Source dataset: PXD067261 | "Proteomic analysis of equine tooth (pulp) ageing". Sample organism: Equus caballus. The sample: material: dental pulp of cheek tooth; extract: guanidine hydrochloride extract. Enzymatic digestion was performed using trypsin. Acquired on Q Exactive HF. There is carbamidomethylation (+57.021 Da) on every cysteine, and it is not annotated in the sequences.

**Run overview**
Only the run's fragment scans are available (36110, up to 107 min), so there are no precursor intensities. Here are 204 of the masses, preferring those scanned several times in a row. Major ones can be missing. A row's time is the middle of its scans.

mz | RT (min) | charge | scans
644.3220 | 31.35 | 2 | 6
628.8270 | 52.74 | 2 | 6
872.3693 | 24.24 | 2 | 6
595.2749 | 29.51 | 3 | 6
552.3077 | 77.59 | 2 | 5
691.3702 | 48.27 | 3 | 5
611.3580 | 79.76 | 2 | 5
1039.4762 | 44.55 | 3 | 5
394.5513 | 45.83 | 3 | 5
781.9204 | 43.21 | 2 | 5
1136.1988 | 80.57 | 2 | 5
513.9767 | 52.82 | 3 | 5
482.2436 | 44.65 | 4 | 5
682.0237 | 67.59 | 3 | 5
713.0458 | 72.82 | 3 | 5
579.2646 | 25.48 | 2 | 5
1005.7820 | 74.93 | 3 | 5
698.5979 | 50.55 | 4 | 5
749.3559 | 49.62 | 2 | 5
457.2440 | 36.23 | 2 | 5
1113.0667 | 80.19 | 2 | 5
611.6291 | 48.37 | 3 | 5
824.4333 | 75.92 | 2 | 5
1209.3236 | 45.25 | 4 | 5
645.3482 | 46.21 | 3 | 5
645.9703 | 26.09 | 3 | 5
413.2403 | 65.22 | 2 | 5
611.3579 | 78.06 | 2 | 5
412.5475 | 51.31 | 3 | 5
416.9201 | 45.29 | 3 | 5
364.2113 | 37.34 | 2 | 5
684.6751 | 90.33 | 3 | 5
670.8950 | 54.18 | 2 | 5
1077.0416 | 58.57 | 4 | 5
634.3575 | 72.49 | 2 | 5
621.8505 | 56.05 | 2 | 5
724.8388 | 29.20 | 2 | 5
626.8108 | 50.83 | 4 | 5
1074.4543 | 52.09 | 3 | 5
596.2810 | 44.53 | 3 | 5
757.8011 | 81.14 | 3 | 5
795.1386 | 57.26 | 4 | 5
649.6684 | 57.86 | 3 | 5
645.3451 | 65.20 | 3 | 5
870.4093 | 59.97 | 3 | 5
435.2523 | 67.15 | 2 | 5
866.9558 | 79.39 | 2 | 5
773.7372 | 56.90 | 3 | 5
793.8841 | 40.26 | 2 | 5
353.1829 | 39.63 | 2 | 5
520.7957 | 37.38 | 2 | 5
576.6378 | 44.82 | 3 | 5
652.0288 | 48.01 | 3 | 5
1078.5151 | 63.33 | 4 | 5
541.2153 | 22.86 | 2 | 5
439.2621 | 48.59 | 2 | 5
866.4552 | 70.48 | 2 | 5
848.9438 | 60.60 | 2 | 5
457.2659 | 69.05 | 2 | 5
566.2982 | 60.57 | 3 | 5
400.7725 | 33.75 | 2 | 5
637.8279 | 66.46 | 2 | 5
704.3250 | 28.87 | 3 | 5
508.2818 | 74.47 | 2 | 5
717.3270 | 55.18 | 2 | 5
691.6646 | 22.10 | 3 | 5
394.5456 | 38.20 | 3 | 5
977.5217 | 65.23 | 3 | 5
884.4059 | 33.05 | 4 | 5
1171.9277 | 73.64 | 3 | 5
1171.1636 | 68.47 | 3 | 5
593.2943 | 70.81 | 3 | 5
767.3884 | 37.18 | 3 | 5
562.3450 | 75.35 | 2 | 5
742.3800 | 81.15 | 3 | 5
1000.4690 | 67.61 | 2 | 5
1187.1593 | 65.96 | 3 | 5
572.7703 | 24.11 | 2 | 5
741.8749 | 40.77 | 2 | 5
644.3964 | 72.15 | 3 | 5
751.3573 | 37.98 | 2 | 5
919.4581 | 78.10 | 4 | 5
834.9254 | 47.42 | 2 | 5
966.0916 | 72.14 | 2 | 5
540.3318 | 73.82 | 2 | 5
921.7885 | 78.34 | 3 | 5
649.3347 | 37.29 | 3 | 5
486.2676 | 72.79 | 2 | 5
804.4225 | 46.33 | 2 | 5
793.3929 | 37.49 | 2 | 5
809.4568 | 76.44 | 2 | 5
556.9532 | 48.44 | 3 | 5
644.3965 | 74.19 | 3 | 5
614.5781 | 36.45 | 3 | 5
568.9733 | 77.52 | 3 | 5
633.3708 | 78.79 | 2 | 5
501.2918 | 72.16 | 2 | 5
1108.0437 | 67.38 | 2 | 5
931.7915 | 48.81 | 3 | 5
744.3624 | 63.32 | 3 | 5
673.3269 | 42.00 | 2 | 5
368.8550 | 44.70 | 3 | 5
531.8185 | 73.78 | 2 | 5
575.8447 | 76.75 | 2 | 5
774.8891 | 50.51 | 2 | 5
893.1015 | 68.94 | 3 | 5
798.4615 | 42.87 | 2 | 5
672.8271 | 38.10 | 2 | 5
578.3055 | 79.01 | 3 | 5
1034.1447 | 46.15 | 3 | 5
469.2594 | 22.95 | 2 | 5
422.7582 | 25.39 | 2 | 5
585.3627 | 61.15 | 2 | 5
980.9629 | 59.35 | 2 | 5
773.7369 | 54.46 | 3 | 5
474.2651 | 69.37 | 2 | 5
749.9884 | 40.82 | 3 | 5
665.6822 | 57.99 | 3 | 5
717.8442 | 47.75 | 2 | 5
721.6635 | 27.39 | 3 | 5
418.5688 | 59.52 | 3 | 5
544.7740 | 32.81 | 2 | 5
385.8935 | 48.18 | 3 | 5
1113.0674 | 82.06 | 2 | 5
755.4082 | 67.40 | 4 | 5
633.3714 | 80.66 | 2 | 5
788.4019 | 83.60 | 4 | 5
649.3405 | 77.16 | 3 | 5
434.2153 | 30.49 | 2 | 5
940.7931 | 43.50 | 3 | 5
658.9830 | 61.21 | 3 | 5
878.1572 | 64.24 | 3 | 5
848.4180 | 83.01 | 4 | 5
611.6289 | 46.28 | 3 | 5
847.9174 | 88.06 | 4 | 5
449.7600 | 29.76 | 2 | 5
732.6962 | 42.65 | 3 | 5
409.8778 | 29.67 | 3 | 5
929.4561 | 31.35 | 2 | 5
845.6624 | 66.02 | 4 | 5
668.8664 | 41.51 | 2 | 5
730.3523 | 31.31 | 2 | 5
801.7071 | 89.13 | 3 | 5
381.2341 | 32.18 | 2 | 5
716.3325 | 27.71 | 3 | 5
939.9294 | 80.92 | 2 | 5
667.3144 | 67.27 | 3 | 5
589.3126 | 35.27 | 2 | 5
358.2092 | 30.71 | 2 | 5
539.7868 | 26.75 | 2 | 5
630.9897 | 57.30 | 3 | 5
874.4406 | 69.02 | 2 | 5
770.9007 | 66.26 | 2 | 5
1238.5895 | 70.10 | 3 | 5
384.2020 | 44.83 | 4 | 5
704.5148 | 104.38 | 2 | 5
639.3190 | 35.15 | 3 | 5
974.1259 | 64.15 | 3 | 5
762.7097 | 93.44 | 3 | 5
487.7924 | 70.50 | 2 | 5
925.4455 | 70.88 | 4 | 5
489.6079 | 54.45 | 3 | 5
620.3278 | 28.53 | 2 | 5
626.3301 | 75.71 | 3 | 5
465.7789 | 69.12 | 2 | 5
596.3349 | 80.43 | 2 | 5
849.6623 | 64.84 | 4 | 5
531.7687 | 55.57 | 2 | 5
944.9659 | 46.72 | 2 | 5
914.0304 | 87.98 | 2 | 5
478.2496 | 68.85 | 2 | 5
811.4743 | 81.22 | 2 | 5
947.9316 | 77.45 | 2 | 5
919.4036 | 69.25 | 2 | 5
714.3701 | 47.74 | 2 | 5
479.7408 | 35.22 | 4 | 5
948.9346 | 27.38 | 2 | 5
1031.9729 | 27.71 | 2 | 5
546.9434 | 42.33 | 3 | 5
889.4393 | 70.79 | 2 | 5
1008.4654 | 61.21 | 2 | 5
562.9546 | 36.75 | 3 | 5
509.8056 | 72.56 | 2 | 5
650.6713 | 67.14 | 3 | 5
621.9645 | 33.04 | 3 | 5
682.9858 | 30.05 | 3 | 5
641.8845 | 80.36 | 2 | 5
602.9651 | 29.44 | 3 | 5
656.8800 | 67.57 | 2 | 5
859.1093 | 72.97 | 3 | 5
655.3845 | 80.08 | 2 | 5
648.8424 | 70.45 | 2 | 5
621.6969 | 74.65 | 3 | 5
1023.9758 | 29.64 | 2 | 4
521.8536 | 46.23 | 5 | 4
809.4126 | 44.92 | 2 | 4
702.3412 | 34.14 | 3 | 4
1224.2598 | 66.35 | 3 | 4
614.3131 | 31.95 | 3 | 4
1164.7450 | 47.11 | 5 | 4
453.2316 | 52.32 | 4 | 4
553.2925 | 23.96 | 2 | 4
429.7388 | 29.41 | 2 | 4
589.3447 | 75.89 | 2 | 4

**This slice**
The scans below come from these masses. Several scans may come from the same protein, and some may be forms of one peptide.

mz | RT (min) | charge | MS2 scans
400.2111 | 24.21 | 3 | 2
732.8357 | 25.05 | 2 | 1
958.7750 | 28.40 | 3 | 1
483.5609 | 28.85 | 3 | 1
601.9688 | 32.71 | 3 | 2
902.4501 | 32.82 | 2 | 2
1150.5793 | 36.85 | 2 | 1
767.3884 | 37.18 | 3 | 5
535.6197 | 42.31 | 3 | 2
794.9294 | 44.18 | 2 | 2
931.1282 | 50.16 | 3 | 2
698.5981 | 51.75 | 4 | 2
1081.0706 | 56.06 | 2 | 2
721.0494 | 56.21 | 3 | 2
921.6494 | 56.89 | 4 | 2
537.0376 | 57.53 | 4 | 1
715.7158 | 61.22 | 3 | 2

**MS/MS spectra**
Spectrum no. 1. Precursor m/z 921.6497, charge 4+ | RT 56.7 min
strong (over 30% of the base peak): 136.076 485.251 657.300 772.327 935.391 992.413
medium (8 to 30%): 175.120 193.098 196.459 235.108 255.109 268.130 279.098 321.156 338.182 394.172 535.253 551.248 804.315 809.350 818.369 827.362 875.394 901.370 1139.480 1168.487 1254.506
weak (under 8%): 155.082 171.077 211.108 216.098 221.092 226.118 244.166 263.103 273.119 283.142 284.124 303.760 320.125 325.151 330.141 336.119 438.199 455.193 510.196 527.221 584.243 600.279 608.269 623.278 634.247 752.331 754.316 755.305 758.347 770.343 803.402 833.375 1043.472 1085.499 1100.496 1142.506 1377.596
Assignment: GSQGSQGPAGP(+15.99)P(+15.99)GPP(+15.99)GP(+15.99)PGPP(+15.99)GPSGGGYDFGYDGDFYR, 10%; GSQGSQGPAGPP(+15.99)GP(+15.99)P(+15.99)GP(+15.99)PGPP(+15.99)GPSGGGYDFGYDGDFYR, 10%; GSQGSQGPAGP(+15.99)PGP(+15.99)P(+15.99)GPP(+15.99)GPP(+15.99)GPSGGGYDFGYDGDFYR, 10%; another sequence or form, 70%
Source protein: Collagen type I alpha 2 chain (COL1A2, F6RTI8), if the peptide is right
Fragment matches (top candidate):
  136.076 immonium Y
  155.082 GP internal
  171.077 GP(+15.99) internal
  175.120 y_1
  193.098 GY-CO internal
  211.108 PP(+15.99) internal
  216.098 SQ internal
  221.092 GY internal
  226.118 GPA internal
  235.108 DF-CO internal
  255.109 b_3-H2O
  263.103 DF internal
  268.130 P(+15.99)GP internal
  273.119 b_3
  279.098 YD internal
  283.142 QGP internal
  284.124 GP(+15.99)P(+15.99) internal
  320.125 DFG internal
  321.156 y_2-NH3
  325.151 GPP(+15.99)G internal
  330.141 b_4
  336.119 GYD internal
  338.182 y_2
  438.199 P(+15.99)GPP(+15.99)G internal
  485.251 y_3
  527.221 b_6-H2O
  535.253 PP(+15.99)GP(+15.99)PG internal
  551.248 P(+15.99)P(+15.99)GPP(+15.99)G internal
  584.243 b_7-H2O
  600.279 y_4
  657.300 y_5
  752.331 b_9-H2O
  754.316 y_6-H2O
  755.305 y_6-NH3
  770.343 b_9
  772.327 y_6
  809.350 b_10-H2O
  827.362 b_10
  935.391 y_7
  992.413 y_8
  1139.480 y_9
  1254.506 y_10
  1377.596 b_16

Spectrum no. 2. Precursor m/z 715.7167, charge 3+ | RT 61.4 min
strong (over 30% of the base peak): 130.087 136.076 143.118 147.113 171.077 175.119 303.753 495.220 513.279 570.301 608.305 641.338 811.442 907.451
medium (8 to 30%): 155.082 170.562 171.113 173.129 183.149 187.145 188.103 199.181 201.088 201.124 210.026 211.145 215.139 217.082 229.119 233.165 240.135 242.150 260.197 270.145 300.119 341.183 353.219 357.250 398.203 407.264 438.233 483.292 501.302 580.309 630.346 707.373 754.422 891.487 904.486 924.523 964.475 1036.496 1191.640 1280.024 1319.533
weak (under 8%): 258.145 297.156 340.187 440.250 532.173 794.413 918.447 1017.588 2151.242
Assignment: GLP(+15.99)GVAGSLGEP(+15.99)GPLGIAGPP(+15.99)GAR, 35%; another sequence or form, 65%
Source protein: Collagen type I alpha 2 chain (COL1A2, F6RTI8), if the peptide is right
Fragment matches:
  143.118 a_2
  171.113 b_2
  175.119 y_1
  240.135 GSL-H2O internal
  242.150 GIA internal
  258.145 GSL internal
  270.145 P(+15.99)GV internal
  300.119 GEP(+15.99) internal
  341.183 b_4
  398.203 P(+15.99)GVAG internal
  438.233 P(+15.99)GPLG internal
  440.250 b_5
  513.279 y_5
  570.301 y_6
  641.338 y_7
  754.422 y_8
  794.413 y_9-NH3
  811.442 y_9
  924.523 y_10
  1191.640 y_13

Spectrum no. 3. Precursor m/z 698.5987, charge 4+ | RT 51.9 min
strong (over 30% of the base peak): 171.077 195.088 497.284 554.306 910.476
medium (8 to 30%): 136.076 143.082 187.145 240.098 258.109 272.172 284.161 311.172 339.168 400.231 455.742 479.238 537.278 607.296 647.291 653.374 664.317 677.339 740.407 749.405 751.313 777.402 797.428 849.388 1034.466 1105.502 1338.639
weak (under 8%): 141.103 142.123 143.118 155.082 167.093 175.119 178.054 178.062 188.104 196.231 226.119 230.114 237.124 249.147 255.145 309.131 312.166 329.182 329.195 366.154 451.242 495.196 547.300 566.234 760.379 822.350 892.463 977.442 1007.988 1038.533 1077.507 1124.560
Assignment: GHNGLQGLP(+15.99)GLAGQHGDQGAP(+15.99)GSVGPAGPR, 65%; another sequence or form, 35%
Source protein: Collagen type I alpha 2 chain (COL1A2, F6RTI8), if the peptide is right
Fragment matches:
  143.082 P(+15.99)G-CO internal
  155.082 GP internal
  167.093 a_2
  171.077 P(+15.99)G internal
  175.119 y_1
  195.088 b_2
  226.119 GPA internal
  240.098 P(+15.99)GS-H2O internal
  249.147 y_5^2+
  255.145 y_2-NH3
  258.109 P(+15.99)GS internal
  272.172 y_2
  284.161 GLP(+15.99) internal
  309.131 b_3
  312.166 y_3-NH3
  329.195 y_3
  366.154 b_4
  400.231 y_4
  451.242 a_5
  455.742 y_10^2+
  479.238 b_5
  497.284 y_5
  537.278 y_6-NH3
  554.306 y_6
  607.296 b_6
  647.291 b_7-NH3
  653.374 y_7
  664.317 b_7
  740.407 y_8
  749.405 a_8
  760.379 b_8-NH3
  777.402 b_8
  797.428 y_9
  892.463 y_10-H2O
  910.476 y_10
  1007.988 y_22^2+
  1038.533 y_12
  1338.639 y_15

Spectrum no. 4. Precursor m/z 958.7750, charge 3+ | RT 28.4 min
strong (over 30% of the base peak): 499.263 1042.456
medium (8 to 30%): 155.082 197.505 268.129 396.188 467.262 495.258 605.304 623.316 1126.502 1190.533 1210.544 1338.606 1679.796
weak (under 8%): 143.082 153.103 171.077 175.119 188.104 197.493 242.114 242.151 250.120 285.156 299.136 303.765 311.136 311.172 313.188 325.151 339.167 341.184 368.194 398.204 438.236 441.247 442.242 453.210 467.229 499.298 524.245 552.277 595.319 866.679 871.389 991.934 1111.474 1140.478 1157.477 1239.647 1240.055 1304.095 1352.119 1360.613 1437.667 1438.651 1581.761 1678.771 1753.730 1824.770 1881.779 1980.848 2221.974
Assignment: GPP(+15.99)GAVGAP(+15.99)GVNGAP(+15.99)GEAGRDGNP(+15.99)GSDGPP(+15.99)GR, 35%; another sequence or form, 65%
Source protein: Collagen type I alpha 2 chain (COL1A2, F6RTI8), if the peptide is right
Fragment matches:
  143.082 P(+15.99)G-CO internal
  155.082 b_2
  171.077 P(+15.99)G internal
  175.119 y_1
  242.114 P(+15.99)GA internal
  250.120 b_3-H2O
  268.129 b_3
  285.156 GAVG internal
  299.136 y_6-NH3^2+
  325.151 b_4
  339.167 PP(+15.99)GA internal
  341.184 P(+15.99)GAV internal
  368.194 a_5
  396.188 b_5
  398.204 P(+15.99)GAVG internal
  438.236 PP(+15.99)GAV internal
  442.242 y_4
  467.262 a_6
  495.258 b_6
  499.263 y_5
  552.277 b_7
  595.319 a_8
  605.304 b_8-H2O
  623.316 b_8
  871.389 y_9
  991.934 y_21^2+
  1042.456 y_11
  1126.502 y_24^2+
  1157.477 y_12
  1190.533 y_26^2+
  1240.055 y_27^2+
  1304.095 y_29^2+
  1360.613 y_30^2+

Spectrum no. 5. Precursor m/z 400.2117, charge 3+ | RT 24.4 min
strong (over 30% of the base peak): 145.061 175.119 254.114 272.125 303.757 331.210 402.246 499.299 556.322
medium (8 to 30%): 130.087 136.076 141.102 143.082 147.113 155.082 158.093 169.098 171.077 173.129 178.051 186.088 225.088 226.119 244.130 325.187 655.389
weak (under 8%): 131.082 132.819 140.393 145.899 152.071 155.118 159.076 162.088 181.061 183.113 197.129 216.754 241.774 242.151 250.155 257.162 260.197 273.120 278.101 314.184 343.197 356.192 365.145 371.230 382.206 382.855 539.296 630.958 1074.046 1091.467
Assignment: SGQP(+15.99)GTVGPAGVR, 70%; another sequence or form, 30%
Source protein: Collagen type I alpha 2 chain (COL1A2, F6RTI8), if the peptide is right
Fragment matches:
  131.082 GT-CO internal
  141.102 PA-CO internal
  143.082 P(+15.99)G-CO internal
  145.061 b_2
  155.082 GP internal
  158.093 y_1-NH3
  159.076 GT internal
  169.098 PA internal
  171.077 P(+15.99)G internal
  175.119 y_1
  186.088 GQ internal
  226.119 GPA internal
  250.155 y_5^2+
  254.114 P(+15.99)GT-H2O internal
  257.162 y_2-NH3
  272.125 P(+15.99)GT internal
  273.120 b_3
  314.184 y_3-NH3
  325.187 VGPA internal
  331.210 y_3
  402.246 y_4
  499.299 y_5
  539.296 y_6-NH3
  556.322 y_6
  655.389 y_7

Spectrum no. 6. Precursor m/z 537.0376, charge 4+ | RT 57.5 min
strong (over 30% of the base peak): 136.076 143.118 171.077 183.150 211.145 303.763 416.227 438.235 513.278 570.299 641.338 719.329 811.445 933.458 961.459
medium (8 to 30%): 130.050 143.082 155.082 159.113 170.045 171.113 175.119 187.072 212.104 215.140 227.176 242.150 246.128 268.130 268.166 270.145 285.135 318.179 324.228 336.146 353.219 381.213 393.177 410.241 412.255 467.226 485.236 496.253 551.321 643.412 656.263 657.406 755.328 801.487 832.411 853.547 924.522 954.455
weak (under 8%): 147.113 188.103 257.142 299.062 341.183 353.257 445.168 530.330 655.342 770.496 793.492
Assignment: GLP(+15.99)GVAGSLGEP(+15.99)GPLGIAGPP(+15.99)GAR, 35%; another sequence or form, 65%
Source protein: Collagen type I alpha 2 chain (COL1A2, F6RTI8), if the peptide is right
Fragment matches:
  143.118 a_2
  171.113 b_2
  175.119 y_1
  242.150 GIA internal
  257.142 y_5^2+
  268.130 P(+15.99)GP internal
  268.166 GPL internal
  270.145 P(+15.99)GV internal
  341.183 b_4
  381.213 P(+15.99)GPL internal
  416.227 y_4
  438.235 P(+15.99)GPLG internal
  485.236 P(+15.99)GVAGS internal
  496.253 y_5-NH3
  513.278 y_5
  551.321 P(+15.99)GPLGI internal
  570.299 y_6
  641.338 y_7
  655.342 b_8
  811.445 y_9
  924.522 y_10

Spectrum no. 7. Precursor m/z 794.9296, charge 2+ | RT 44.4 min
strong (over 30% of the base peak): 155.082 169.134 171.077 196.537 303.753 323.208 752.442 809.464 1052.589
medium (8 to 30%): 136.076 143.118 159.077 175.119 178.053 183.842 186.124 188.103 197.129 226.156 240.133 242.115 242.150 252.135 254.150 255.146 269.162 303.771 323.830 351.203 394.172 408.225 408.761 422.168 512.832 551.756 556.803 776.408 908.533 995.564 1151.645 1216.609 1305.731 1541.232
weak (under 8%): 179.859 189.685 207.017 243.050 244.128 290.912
Assignment: GEPGPVGSVGPVGAVGPR, 90%
Source protein: Collagen type I alpha 2 chain (COL1A2, F6RTI8)
Fragment matches:
  159.077 a_2
  175.119 y_1
  244.128 VGS internal
  252.135 PGP internal
  254.150 GPV internal
  255.146 y_2-NH3
  351.203 PGPV internal
  408.225 PGPVG internal
  752.442 y_8
  809.464 y_9
  908.533 y_10
  995.564 y_11
  1052.589 y_12
  1151.645 y_13
  1305.731 y_15

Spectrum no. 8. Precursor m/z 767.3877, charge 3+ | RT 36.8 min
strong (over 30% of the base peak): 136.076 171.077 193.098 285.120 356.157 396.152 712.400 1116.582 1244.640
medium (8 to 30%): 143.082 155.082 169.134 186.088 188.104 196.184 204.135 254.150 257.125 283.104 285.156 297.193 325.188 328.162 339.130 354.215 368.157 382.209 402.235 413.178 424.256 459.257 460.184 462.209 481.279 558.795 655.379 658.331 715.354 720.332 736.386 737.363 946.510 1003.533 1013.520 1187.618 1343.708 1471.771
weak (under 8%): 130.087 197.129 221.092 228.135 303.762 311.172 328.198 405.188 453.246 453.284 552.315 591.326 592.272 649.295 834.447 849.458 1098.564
Assignment: GYP(+15.99)GNAGPVGAVGAP(+15.99)GPHGPVGPTGK, 70%; another sequence or form, 30%
Source protein: Collagen type I alpha 2 chain (COL1A2, F6RTI8), if the peptide is right
Fragment matches:
  130.087 y_1-NH3
  136.076 immonium Y
  143.082 P(+15.99)G-CO internal
  155.082 GP internal
  169.134 PV-CO internal
  171.077 P(+15.99)G internal
  186.088 NA internal
  193.098 a_2
  197.129 PV internal
  204.135 y_2
  221.092 b_2
  228.135 VGA internal
  254.150 GPV internal
  285.120 P(+15.99)GN internal
  285.156 GAVG internal
  311.172 GPVG internal
  325.188 AGPV internal
  356.157 P(+15.99)GNA internal
  402.235 y_4
  405.188 P(+15.99)GPH internal
  413.178 P(+15.99)GNAG internal
  424.256 PVGAV internal
  459.257 y_5
  462.209 P(+15.99)GPHG internal
  481.279 PVGAVG internal
  558.795 y_12^2+
  655.379 y_7
  712.400 y_8
  736.386 y_17^2+
  834.447 y_19^2+
  849.458 y_9
  946.510 y_10
  1003.533 y_11
  1098.564 y_12-H2O
  1116.582 y_12
  1187.618 y_13
  1244.640 y_14
  1343.708 y_15
  1471.771 y_17

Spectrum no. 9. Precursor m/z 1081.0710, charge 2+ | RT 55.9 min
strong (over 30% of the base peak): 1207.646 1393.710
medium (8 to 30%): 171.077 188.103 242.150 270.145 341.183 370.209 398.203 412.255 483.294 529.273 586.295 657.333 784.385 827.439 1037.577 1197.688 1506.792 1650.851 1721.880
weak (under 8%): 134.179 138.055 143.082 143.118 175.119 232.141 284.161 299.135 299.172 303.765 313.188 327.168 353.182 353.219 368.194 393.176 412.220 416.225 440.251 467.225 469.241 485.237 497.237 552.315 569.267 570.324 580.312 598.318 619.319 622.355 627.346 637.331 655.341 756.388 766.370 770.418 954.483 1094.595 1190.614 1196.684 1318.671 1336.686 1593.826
Assignment: GLP(+15.99)GVAGSLGEP(+15.99)GPLGIAGP(+15.99)P(+15.99)GAR, 70%; another sequence or form, 30%
Source protein: Collagen type I alpha 2 chain (COL1A2, F6RTI8), if the peptide is right
Fragment matches:
  143.082 P(+15.99)G-CO internal
  143.118 a_2
  171.077 P(+15.99)G internal
  175.119 y_1
  242.150 GIA internal
  270.145 P(+15.99)GV internal
  284.161 b_3
  299.172 GIAG internal
  313.188 a_4
  341.183 b_4
  398.203 P(+15.99)GVAG internal
  412.255 a_5
  416.225 y_4
  440.251 b_5
  485.237 P(+15.99)GVAGS internal
  529.273 y_5
  569.267 y_6-NH3
  586.295 y_6
  627.346 a_8
  637.331 b_8-H2O
  655.341 b_8
  657.333 y_7
  770.418 y_8
  827.439 y_9
  954.483 b_11
  1037.577 y_11
  1094.595 y_12
  1190.614 y_13-NH3
  1207.646 y_13
  1318.671 y_14-H2O
  1336.686 y_14
  1393.710 y_15
  1506.792 y_16
  1593.826 y_17
  1650.851 y_18
  1721.880 y_19

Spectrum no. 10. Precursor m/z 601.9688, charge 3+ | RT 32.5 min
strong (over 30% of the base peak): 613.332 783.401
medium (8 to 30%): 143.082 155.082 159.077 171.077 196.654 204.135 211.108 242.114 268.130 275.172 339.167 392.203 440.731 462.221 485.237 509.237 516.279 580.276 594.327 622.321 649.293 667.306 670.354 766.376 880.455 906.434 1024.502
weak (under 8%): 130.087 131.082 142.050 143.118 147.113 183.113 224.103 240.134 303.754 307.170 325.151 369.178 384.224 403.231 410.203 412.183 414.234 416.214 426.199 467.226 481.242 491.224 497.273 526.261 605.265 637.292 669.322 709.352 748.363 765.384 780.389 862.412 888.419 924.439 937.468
Assignment: TGPP(+15.99)GPSGISGPP(+15.99)GPP(+15.99)GAAGK, 65%; another sequence or form, 35%
Source protein: Collagen type I alpha 2 chain (COL1A2, F6RTI8), if the peptide is right
Fragment matches:
  130.087 y_1-NH3
  131.082 a_2
  143.082 AA internal
  147.113 y_1
  155.082 GP internal
  159.077 b_2
  171.077 P(+15.99)G internal
  183.113 PP(+15.99)-CO internal
  204.135 y_2
  211.108 PP(+15.99) internal
  224.103 GPS-H2O internal
  242.114 GPS internal
  268.130 GPP(+15.99) internal
  275.172 y_3
  307.170 y_7^2+
  325.151 GPP(+15.99)G internal
  339.167 PP(+15.99)GA internal
  369.178 b_4
  392.203 y_9^2+
  403.231 y_5
  410.203 PP(+15.99)GAA internal
  412.183 P(+15.99)GPSG internal
  426.199 b_5
  440.731 y_10^2+
  467.226 PP(+15.99)GAAG internal
  509.237 PP(+15.99)GPSG internal
  516.279 y_6
  613.332 y_7
  649.293 b_8-H2O
  667.306 b_8
  670.354 y_8
  709.352 y_17-H2O^2+
  766.376 y_9-NH3
  780.389 b_9
  783.401 y_9
  880.455 y_10
  906.434 b_11-H2O
  924.439 b_11
  937.468 y_11
  1024.502 y_12

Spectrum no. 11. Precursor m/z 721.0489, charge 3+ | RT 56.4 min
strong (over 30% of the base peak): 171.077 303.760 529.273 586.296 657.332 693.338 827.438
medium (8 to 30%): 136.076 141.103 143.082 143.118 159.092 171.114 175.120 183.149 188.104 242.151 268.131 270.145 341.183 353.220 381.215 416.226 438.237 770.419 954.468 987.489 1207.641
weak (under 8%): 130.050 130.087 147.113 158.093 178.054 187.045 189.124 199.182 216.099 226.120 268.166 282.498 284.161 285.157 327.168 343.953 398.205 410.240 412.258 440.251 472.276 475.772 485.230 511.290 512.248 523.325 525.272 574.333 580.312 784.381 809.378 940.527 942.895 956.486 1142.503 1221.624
Assignment: GLP(+15.99)GVAGSLGEP(+15.99)GPLGIAGP(+15.99)P(+15.99)GAR, 70%; another sequence or form, 30%
Source protein: Collagen type I alpha 2 chain (COL1A2, F6RTI8), if the peptide is right
Fragment matches:
  143.082 P(+15.99)G-CO internal
  143.118 a_2
  158.093 y_1-NH3
  171.077 P(+15.99)G internal
  171.114 b_2
  175.120 y_1
  216.099 AGS internal
  242.151 GIA internal
  268.131 P(+15.99)GP internal
  268.166 GPL internal
  270.145 P(+15.99)GV internal
  284.161 b_3
  285.157 GVAG internal
  341.183 b_4
  381.215 P(+15.99)GPL internal
  398.205 P(+15.99)GVAG internal
  412.258 a_5
  416.226 y_4
  438.237 P(+15.99)GPLG internal
  440.251 b_5
  511.290 b_6
  512.248 y_5-NH3
  529.273 y_5
  586.296 y_6
  657.332 y_7
  770.419 y_8
  827.438 y_9
  940.527 y_10
  1207.641 y_13
  1221.624 b_14

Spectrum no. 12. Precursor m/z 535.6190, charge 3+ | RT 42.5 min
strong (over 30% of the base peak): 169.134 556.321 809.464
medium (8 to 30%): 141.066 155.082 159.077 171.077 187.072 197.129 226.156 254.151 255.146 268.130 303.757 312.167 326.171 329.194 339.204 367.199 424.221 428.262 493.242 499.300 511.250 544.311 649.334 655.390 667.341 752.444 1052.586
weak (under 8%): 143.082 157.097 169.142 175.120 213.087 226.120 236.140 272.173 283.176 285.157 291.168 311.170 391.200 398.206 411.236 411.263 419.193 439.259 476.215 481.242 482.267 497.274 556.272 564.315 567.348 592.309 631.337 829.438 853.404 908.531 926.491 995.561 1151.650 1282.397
Compared with scan 7, the neutral mass is about 15.99 Da heavier. Recurring here: scan 7's y_1, y_8, y_9, y_10, y_11, y_12 and y_13.
Assignment: GEP(+15.99)GPVGSVGPVGAVGPR, 70%; GEPGP(+15.99)VGSVGPVGAVGPR, 5%; another sequence or form, 25%
Source protein: Collagen type I alpha 2 chain (COL1A2, F6RTI8), if the peptide is right
Fragment matches (top candidate):
  143.082 P(+15.99)G-CO internal
  155.082 GP internal
  157.097 VG internal
  159.077 a_2
  169.134 PV-CO internal
  171.077 P(+15.99)G internal
  175.120 y_1
  187.072 b_2
  197.129 PV internal
  254.151 GPV internal
  255.146 y_2-NH3
  268.130 P(+15.99)GP internal
  272.173 y_2
  285.157 GAVG internal
  311.170 GPVG internal
  312.167 y_3-NH3
  329.194 y_3
  367.199 P(+15.99)GPV internal
  411.236 y_4-NH3
  424.221 P(+15.99)GPVG internal
  428.262 y_4
  497.274 PVGSVG internal
  499.300 y_5
  511.250 P(+15.99)GPVGS internal
  556.321 y_6
  655.390 y_7
  752.444 y_8
  809.464 y_9
  853.404 b_10
  908.531 y_10
  995.561 y_11
  1052.586 y_12
  1151.650 y_13

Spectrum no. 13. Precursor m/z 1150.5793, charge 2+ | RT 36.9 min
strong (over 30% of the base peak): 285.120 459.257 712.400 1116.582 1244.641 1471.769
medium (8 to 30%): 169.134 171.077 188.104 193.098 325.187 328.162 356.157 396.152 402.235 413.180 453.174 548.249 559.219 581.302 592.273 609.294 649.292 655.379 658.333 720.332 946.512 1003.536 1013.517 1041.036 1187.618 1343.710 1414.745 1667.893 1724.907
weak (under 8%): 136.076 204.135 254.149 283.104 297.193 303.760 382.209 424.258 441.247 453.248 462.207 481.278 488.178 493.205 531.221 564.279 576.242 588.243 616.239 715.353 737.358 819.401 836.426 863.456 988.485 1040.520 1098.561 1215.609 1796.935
Assignment: GYP(+15.99)GNAGPVGAVGAP(+15.99)GPHGPVGPTGK, 70%; another sequence or form, 30%
Source protein: Collagen type I alpha 2 chain (COL1A2, F6RTI8), if the peptide is right
Fragment matches:
  136.076 immonium Y
  171.077 P(+15.99)G internal
  193.098 a_2
  204.135 y_2
  254.149 GPV internal
  285.120 P(+15.99)GN internal
  325.187 AGPV internal
  356.157 P(+15.99)GNA internal
  402.235 y_4
  413.180 P(+15.99)GNAG internal
  424.258 PVGAV internal
  441.247 y_5-H2O
  459.257 y_5
  462.207 P(+15.99)GPHG internal
  481.278 PVGAVG internal
  488.178 b_5-NH3
  548.249 a_6
  559.219 b_6-NH3
  576.242 b_6
  616.239 b_7-NH3
  655.379 y_7
  712.400 y_8
  946.512 y_10
  1003.536 y_11
  1098.561 y_12-H2O
  1116.582 y_12
  1187.618 y_13
  1244.641 y_14
  1343.710 y_15
  1414.745 y_16
  1471.769 y_17
  1667.893 y_19
  1724.907 y_20

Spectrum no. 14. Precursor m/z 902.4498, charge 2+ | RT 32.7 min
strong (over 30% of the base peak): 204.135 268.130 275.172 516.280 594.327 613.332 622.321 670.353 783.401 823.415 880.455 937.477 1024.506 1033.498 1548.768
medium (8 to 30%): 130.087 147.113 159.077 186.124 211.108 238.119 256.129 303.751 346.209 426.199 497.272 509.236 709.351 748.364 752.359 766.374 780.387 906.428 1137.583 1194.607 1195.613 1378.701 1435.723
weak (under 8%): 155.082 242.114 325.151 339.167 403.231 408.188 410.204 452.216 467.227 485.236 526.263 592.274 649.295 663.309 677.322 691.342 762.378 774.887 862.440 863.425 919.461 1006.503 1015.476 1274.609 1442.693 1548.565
Assignment: TGPP(+15.99)GPSGISGPP(+15.99)GPP(+15.99)GAAGK, 90%
Source protein: Collagen type I alpha 2 chain (COL1A2, F6RTI8)
Fragment matches:
  130.087 y_1-NH3
  147.113 y_1
  155.082 GP internal
  159.077 b_2
  186.124 y_2-H2O
  204.135 y_2
  211.108 PP(+15.99) internal
  238.119 b_3-H2O
  242.114 GPS internal
  256.129 b_3
  268.130 GPP(+15.99) internal
  275.172 y_3
  325.151 GPP(+15.99)G internal
  339.167 PP(+15.99)GA internal
  346.209 y_4
  403.231 y_5
  408.188 b_5-H2O
  410.204 PP(+15.99)GAA internal
  426.199 b_5
  452.216 PP(+15.99)GPS internal
  467.227 PP(+15.99)GAAG internal
  509.236 PP(+15.99)GPSG internal
  516.280 y_6
  592.274 b_7-H2O
  613.332 y_7
  649.295 b_8-H2O
  670.353 y_8
  762.378 b_9-H2O
  766.374 y_9-NH3
  774.887 y_18^2+
  780.387 b_9
  783.401 y_9
  823.415 y_19^2+
  863.425 y_10-NH3
  880.455 y_10
  906.428 b_11-H2O
  937.477 y_11
  1006.503 y_12-H2O
  1024.506 y_12
  1137.583 y_13
  1194.607 y_14
  1195.613 y_14 isotope
  1378.701 y_16
  1435.723 y_17
  1548.768 y_18

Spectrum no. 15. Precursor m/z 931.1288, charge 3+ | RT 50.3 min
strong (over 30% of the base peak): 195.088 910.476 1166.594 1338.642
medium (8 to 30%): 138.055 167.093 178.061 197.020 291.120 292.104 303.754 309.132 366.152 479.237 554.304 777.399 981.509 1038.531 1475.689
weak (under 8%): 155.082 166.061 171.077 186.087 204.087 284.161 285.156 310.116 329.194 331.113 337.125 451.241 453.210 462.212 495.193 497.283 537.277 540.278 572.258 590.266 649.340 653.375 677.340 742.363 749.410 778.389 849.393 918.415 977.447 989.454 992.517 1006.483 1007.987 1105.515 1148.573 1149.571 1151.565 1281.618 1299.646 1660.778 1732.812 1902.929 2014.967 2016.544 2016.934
Assignment: GHNGLQGLP(+15.99)GLAGQHGDQGAP(+15.99)GSVGPAGPR, 70%; another sequence or form, 30%
Source protein: Collagen type I alpha 2 chain (COL1A2, F6RTI8), if the peptide is right
Fragment matches:
  155.082 GP internal
  167.093 a_2
  171.077 P(+15.99)G internal
  186.087 QG internal
  195.088 b_2
  284.161 GLP(+15.99) internal
  285.156 NGL internal
  291.120 b_3-H2O
  292.104 b_3-NH3
  309.132 b_3
  310.116 HGD internal
  329.194 y_3
  366.152 b_4
  451.241 a_5
  462.212 b_5-NH3
  479.237 b_5
  497.283 y_5
  537.277 y_6-NH3
  540.278 P(+15.99)GLAGQ internal
  554.304 y_6
  590.266 b_6-NH3
  653.375 y_7
  749.410 a_8
  777.399 b_8
  910.476 y_10
  981.509 y_11
  989.454 b_21-NH3^2+
  1007.987 y_22^2+
  1038.531 y_12
  1148.573 y_13-H2O
  1149.571 y_13-NH3
  1166.594 y_13
  1281.618 y_14
  1299.646 b_14-NH3
  1338.642 y_15
  1475.689 y_16
  1660.778 y_18
  2014.967 y_22

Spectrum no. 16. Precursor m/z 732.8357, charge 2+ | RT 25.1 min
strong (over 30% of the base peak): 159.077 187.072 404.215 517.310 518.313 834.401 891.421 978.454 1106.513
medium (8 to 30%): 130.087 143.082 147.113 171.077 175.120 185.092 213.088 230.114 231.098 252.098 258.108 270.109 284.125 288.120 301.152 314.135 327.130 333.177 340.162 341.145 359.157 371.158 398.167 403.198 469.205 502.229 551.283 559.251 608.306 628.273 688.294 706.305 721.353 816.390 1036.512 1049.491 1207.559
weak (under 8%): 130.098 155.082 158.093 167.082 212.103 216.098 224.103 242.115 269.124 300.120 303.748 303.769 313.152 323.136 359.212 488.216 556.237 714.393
Assignment: AGETGASGP(+15.99)P(+15.99)GFAGEK, 90%
Source protein: Collagen type I alpha 2 chain (COL1A2, F6RTI8)
Fragment matches:
  130.087 y_1-NH3
  143.082 GP(+15.99)-CO internal
  147.113 y_1
  159.077 TG internal
  171.077 GP(+15.99) internal
  187.072 GE internal
  213.088 ET-H2O internal
  216.098 GAS internal
  230.114 a_3
  231.098 ET internal
  258.108 b_3
  270.109 GET-H2O internal
  284.125 GP(+15.99)P(+15.99) internal
  288.120 GET internal
  333.177 y_3
  341.145 b_4-H2O
  359.157 b_4
  371.158 SGP(+15.99)P(+15.99) internal
  398.167 b_5-H2O
  404.215 y_4
  469.205 b_6-H2O
  502.229 P(+15.99)P(+15.99)GFA internal
  551.283 y_5
  556.237 b_7-H2O
  559.251 P(+15.99)P(+15.99)GFAG internal
  608.306 y_6
  721.353 y_7
  816.390 y_8-H2O
  834.401 y_8
  891.421 y_9
  978.454 y_10
  1049.491 y_11
  1106.513 y_12
  1207.559 y_13

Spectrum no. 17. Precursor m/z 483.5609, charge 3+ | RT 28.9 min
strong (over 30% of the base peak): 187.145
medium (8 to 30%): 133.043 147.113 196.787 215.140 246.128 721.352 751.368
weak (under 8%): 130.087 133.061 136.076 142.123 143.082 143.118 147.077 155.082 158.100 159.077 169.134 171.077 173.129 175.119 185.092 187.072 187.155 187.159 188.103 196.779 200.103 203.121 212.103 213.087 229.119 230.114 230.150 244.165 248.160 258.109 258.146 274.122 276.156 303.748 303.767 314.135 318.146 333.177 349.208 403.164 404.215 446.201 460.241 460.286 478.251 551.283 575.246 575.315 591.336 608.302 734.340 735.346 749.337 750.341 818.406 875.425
Compared with scan 16, this peptide measures about 16.00 Da lighter. The peaks in common include that scan's b_3, y_1, y_3, y_4, y_5, y_6 and y_7. Shifted by that mass: scan 16's y_8 to 818.406, y_9 to 875.425.
Assignment: AGETGASGPP(+15.99)GFAGEK, 90%
Source protein: Collagen type I alpha 2 chain (COL1A2, F6RTI8)
Fragment matches:
  130.087 y_1-NH3
  147.113 y_1
  230.114 a_3
  258.109 b_3
  258.146 y_2-H2O
  276.156 y_2
  333.177 y_3
  404.215 y_4
  551.283 y_5
  608.302 y_6
  721.352 y_7
  818.406 y_8
  875.425 y_9

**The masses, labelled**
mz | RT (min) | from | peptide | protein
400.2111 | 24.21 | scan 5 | SGQP(+15.99)GTVGPAGVR (uncertain) | COL1A2, if the peptide is right
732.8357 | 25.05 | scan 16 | AGETGASGP(+15.99)P(+15.99)GFAGEK | COL1A2
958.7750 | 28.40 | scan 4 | GPP(+15.99)GAVGAP(+15.99)GVNGAP(+15.99)GEAGRDGNP(+15.99)GSDGPP(+15.99)GR (only a guess) | COL1A2, if the peptide is right
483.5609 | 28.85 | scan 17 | AGETGASGPP(+15.99)GFAGEK | COL1A2
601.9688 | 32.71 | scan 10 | TGPP(+15.99)GPSGISGPP(+15.99)GPP(+15.99)GAAGK (uncertain) | COL1A2, if the peptide is right
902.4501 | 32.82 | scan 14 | TGPP(+15.99)GPSGISGPP(+15.99)GPP(+15.99)GAAGK | COL1A2
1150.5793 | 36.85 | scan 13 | GYP(+15.99)GNAGPVGAVGAP(+15.99)GPHGPVGPTGK (uncertain) | COL1A2, if the peptide is right
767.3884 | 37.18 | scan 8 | GYP(+15.99)GNAGPVGAVGAP(+15.99)GPHGPVGPTGK (uncertain) | COL1A2, if the peptide is right
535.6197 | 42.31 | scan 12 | GEP(+15.99)GPVGSVGPVGAVGPR (uncertain) | COL1A2, if the peptide is right
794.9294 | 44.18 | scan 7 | GEPGPVGSVGPVGAVGPR | COL1A2
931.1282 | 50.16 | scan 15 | GHNGLQGLP(+15.99)GLAGQHGDQGAP(+15.99)GSVGPAGPR (uncertain) | COL1A2, if the peptide is right
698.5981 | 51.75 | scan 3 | GHNGLQGLP(+15.99)GLAGQHGDQGAP(+15.99)GSVGPAGPR (uncertain) | COL1A2, if the peptide is right
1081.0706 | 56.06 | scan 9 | GLP(+15.99)GVAGSLGEP(+15.99)GPLGIAGP(+15.99)P(+15.99)GAR (uncertain) | COL1A2, if the peptide is right
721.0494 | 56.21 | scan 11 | GLP(+15.99)GVAGSLGEP(+15.99)GPLGIAGP(+15.99)P(+15.99)GAR (uncertain) | COL1A2, if the peptide is right
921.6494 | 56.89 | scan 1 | GSQGSQGPAGP(+15.99)P(+15.99)GPP(+15.99)GP(+15.99)PGPP(+15.99)GPSGGGYDFGYDGDFYR (only a guess) | COL1A2, if the peptide is right
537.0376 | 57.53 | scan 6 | GLP(+15.99)GVAGSLGEP(+15.99)GPLGIAGPP(+15.99)GAR (only a guess) | COL1A2, if the peptide is right
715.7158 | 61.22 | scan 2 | GLP(+15.99)GVAGSLGEP(+15.99)GPLGIAGPP(+15.99)GAR (only a guess) | COL1A2, if the peptide is right

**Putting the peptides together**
- Scans 7, 14, 16 and 17: 3 peptides of Collagen type I alpha 2 chain (COL1A2, F6RTI8). These scans cover residues 793-813, 829-844 and 977-994 of its 1364 residues. Scans 1, 2, 3, 4, 5, 6, 8, 9, 10, 11, 12, 13 and 15 may belong here too.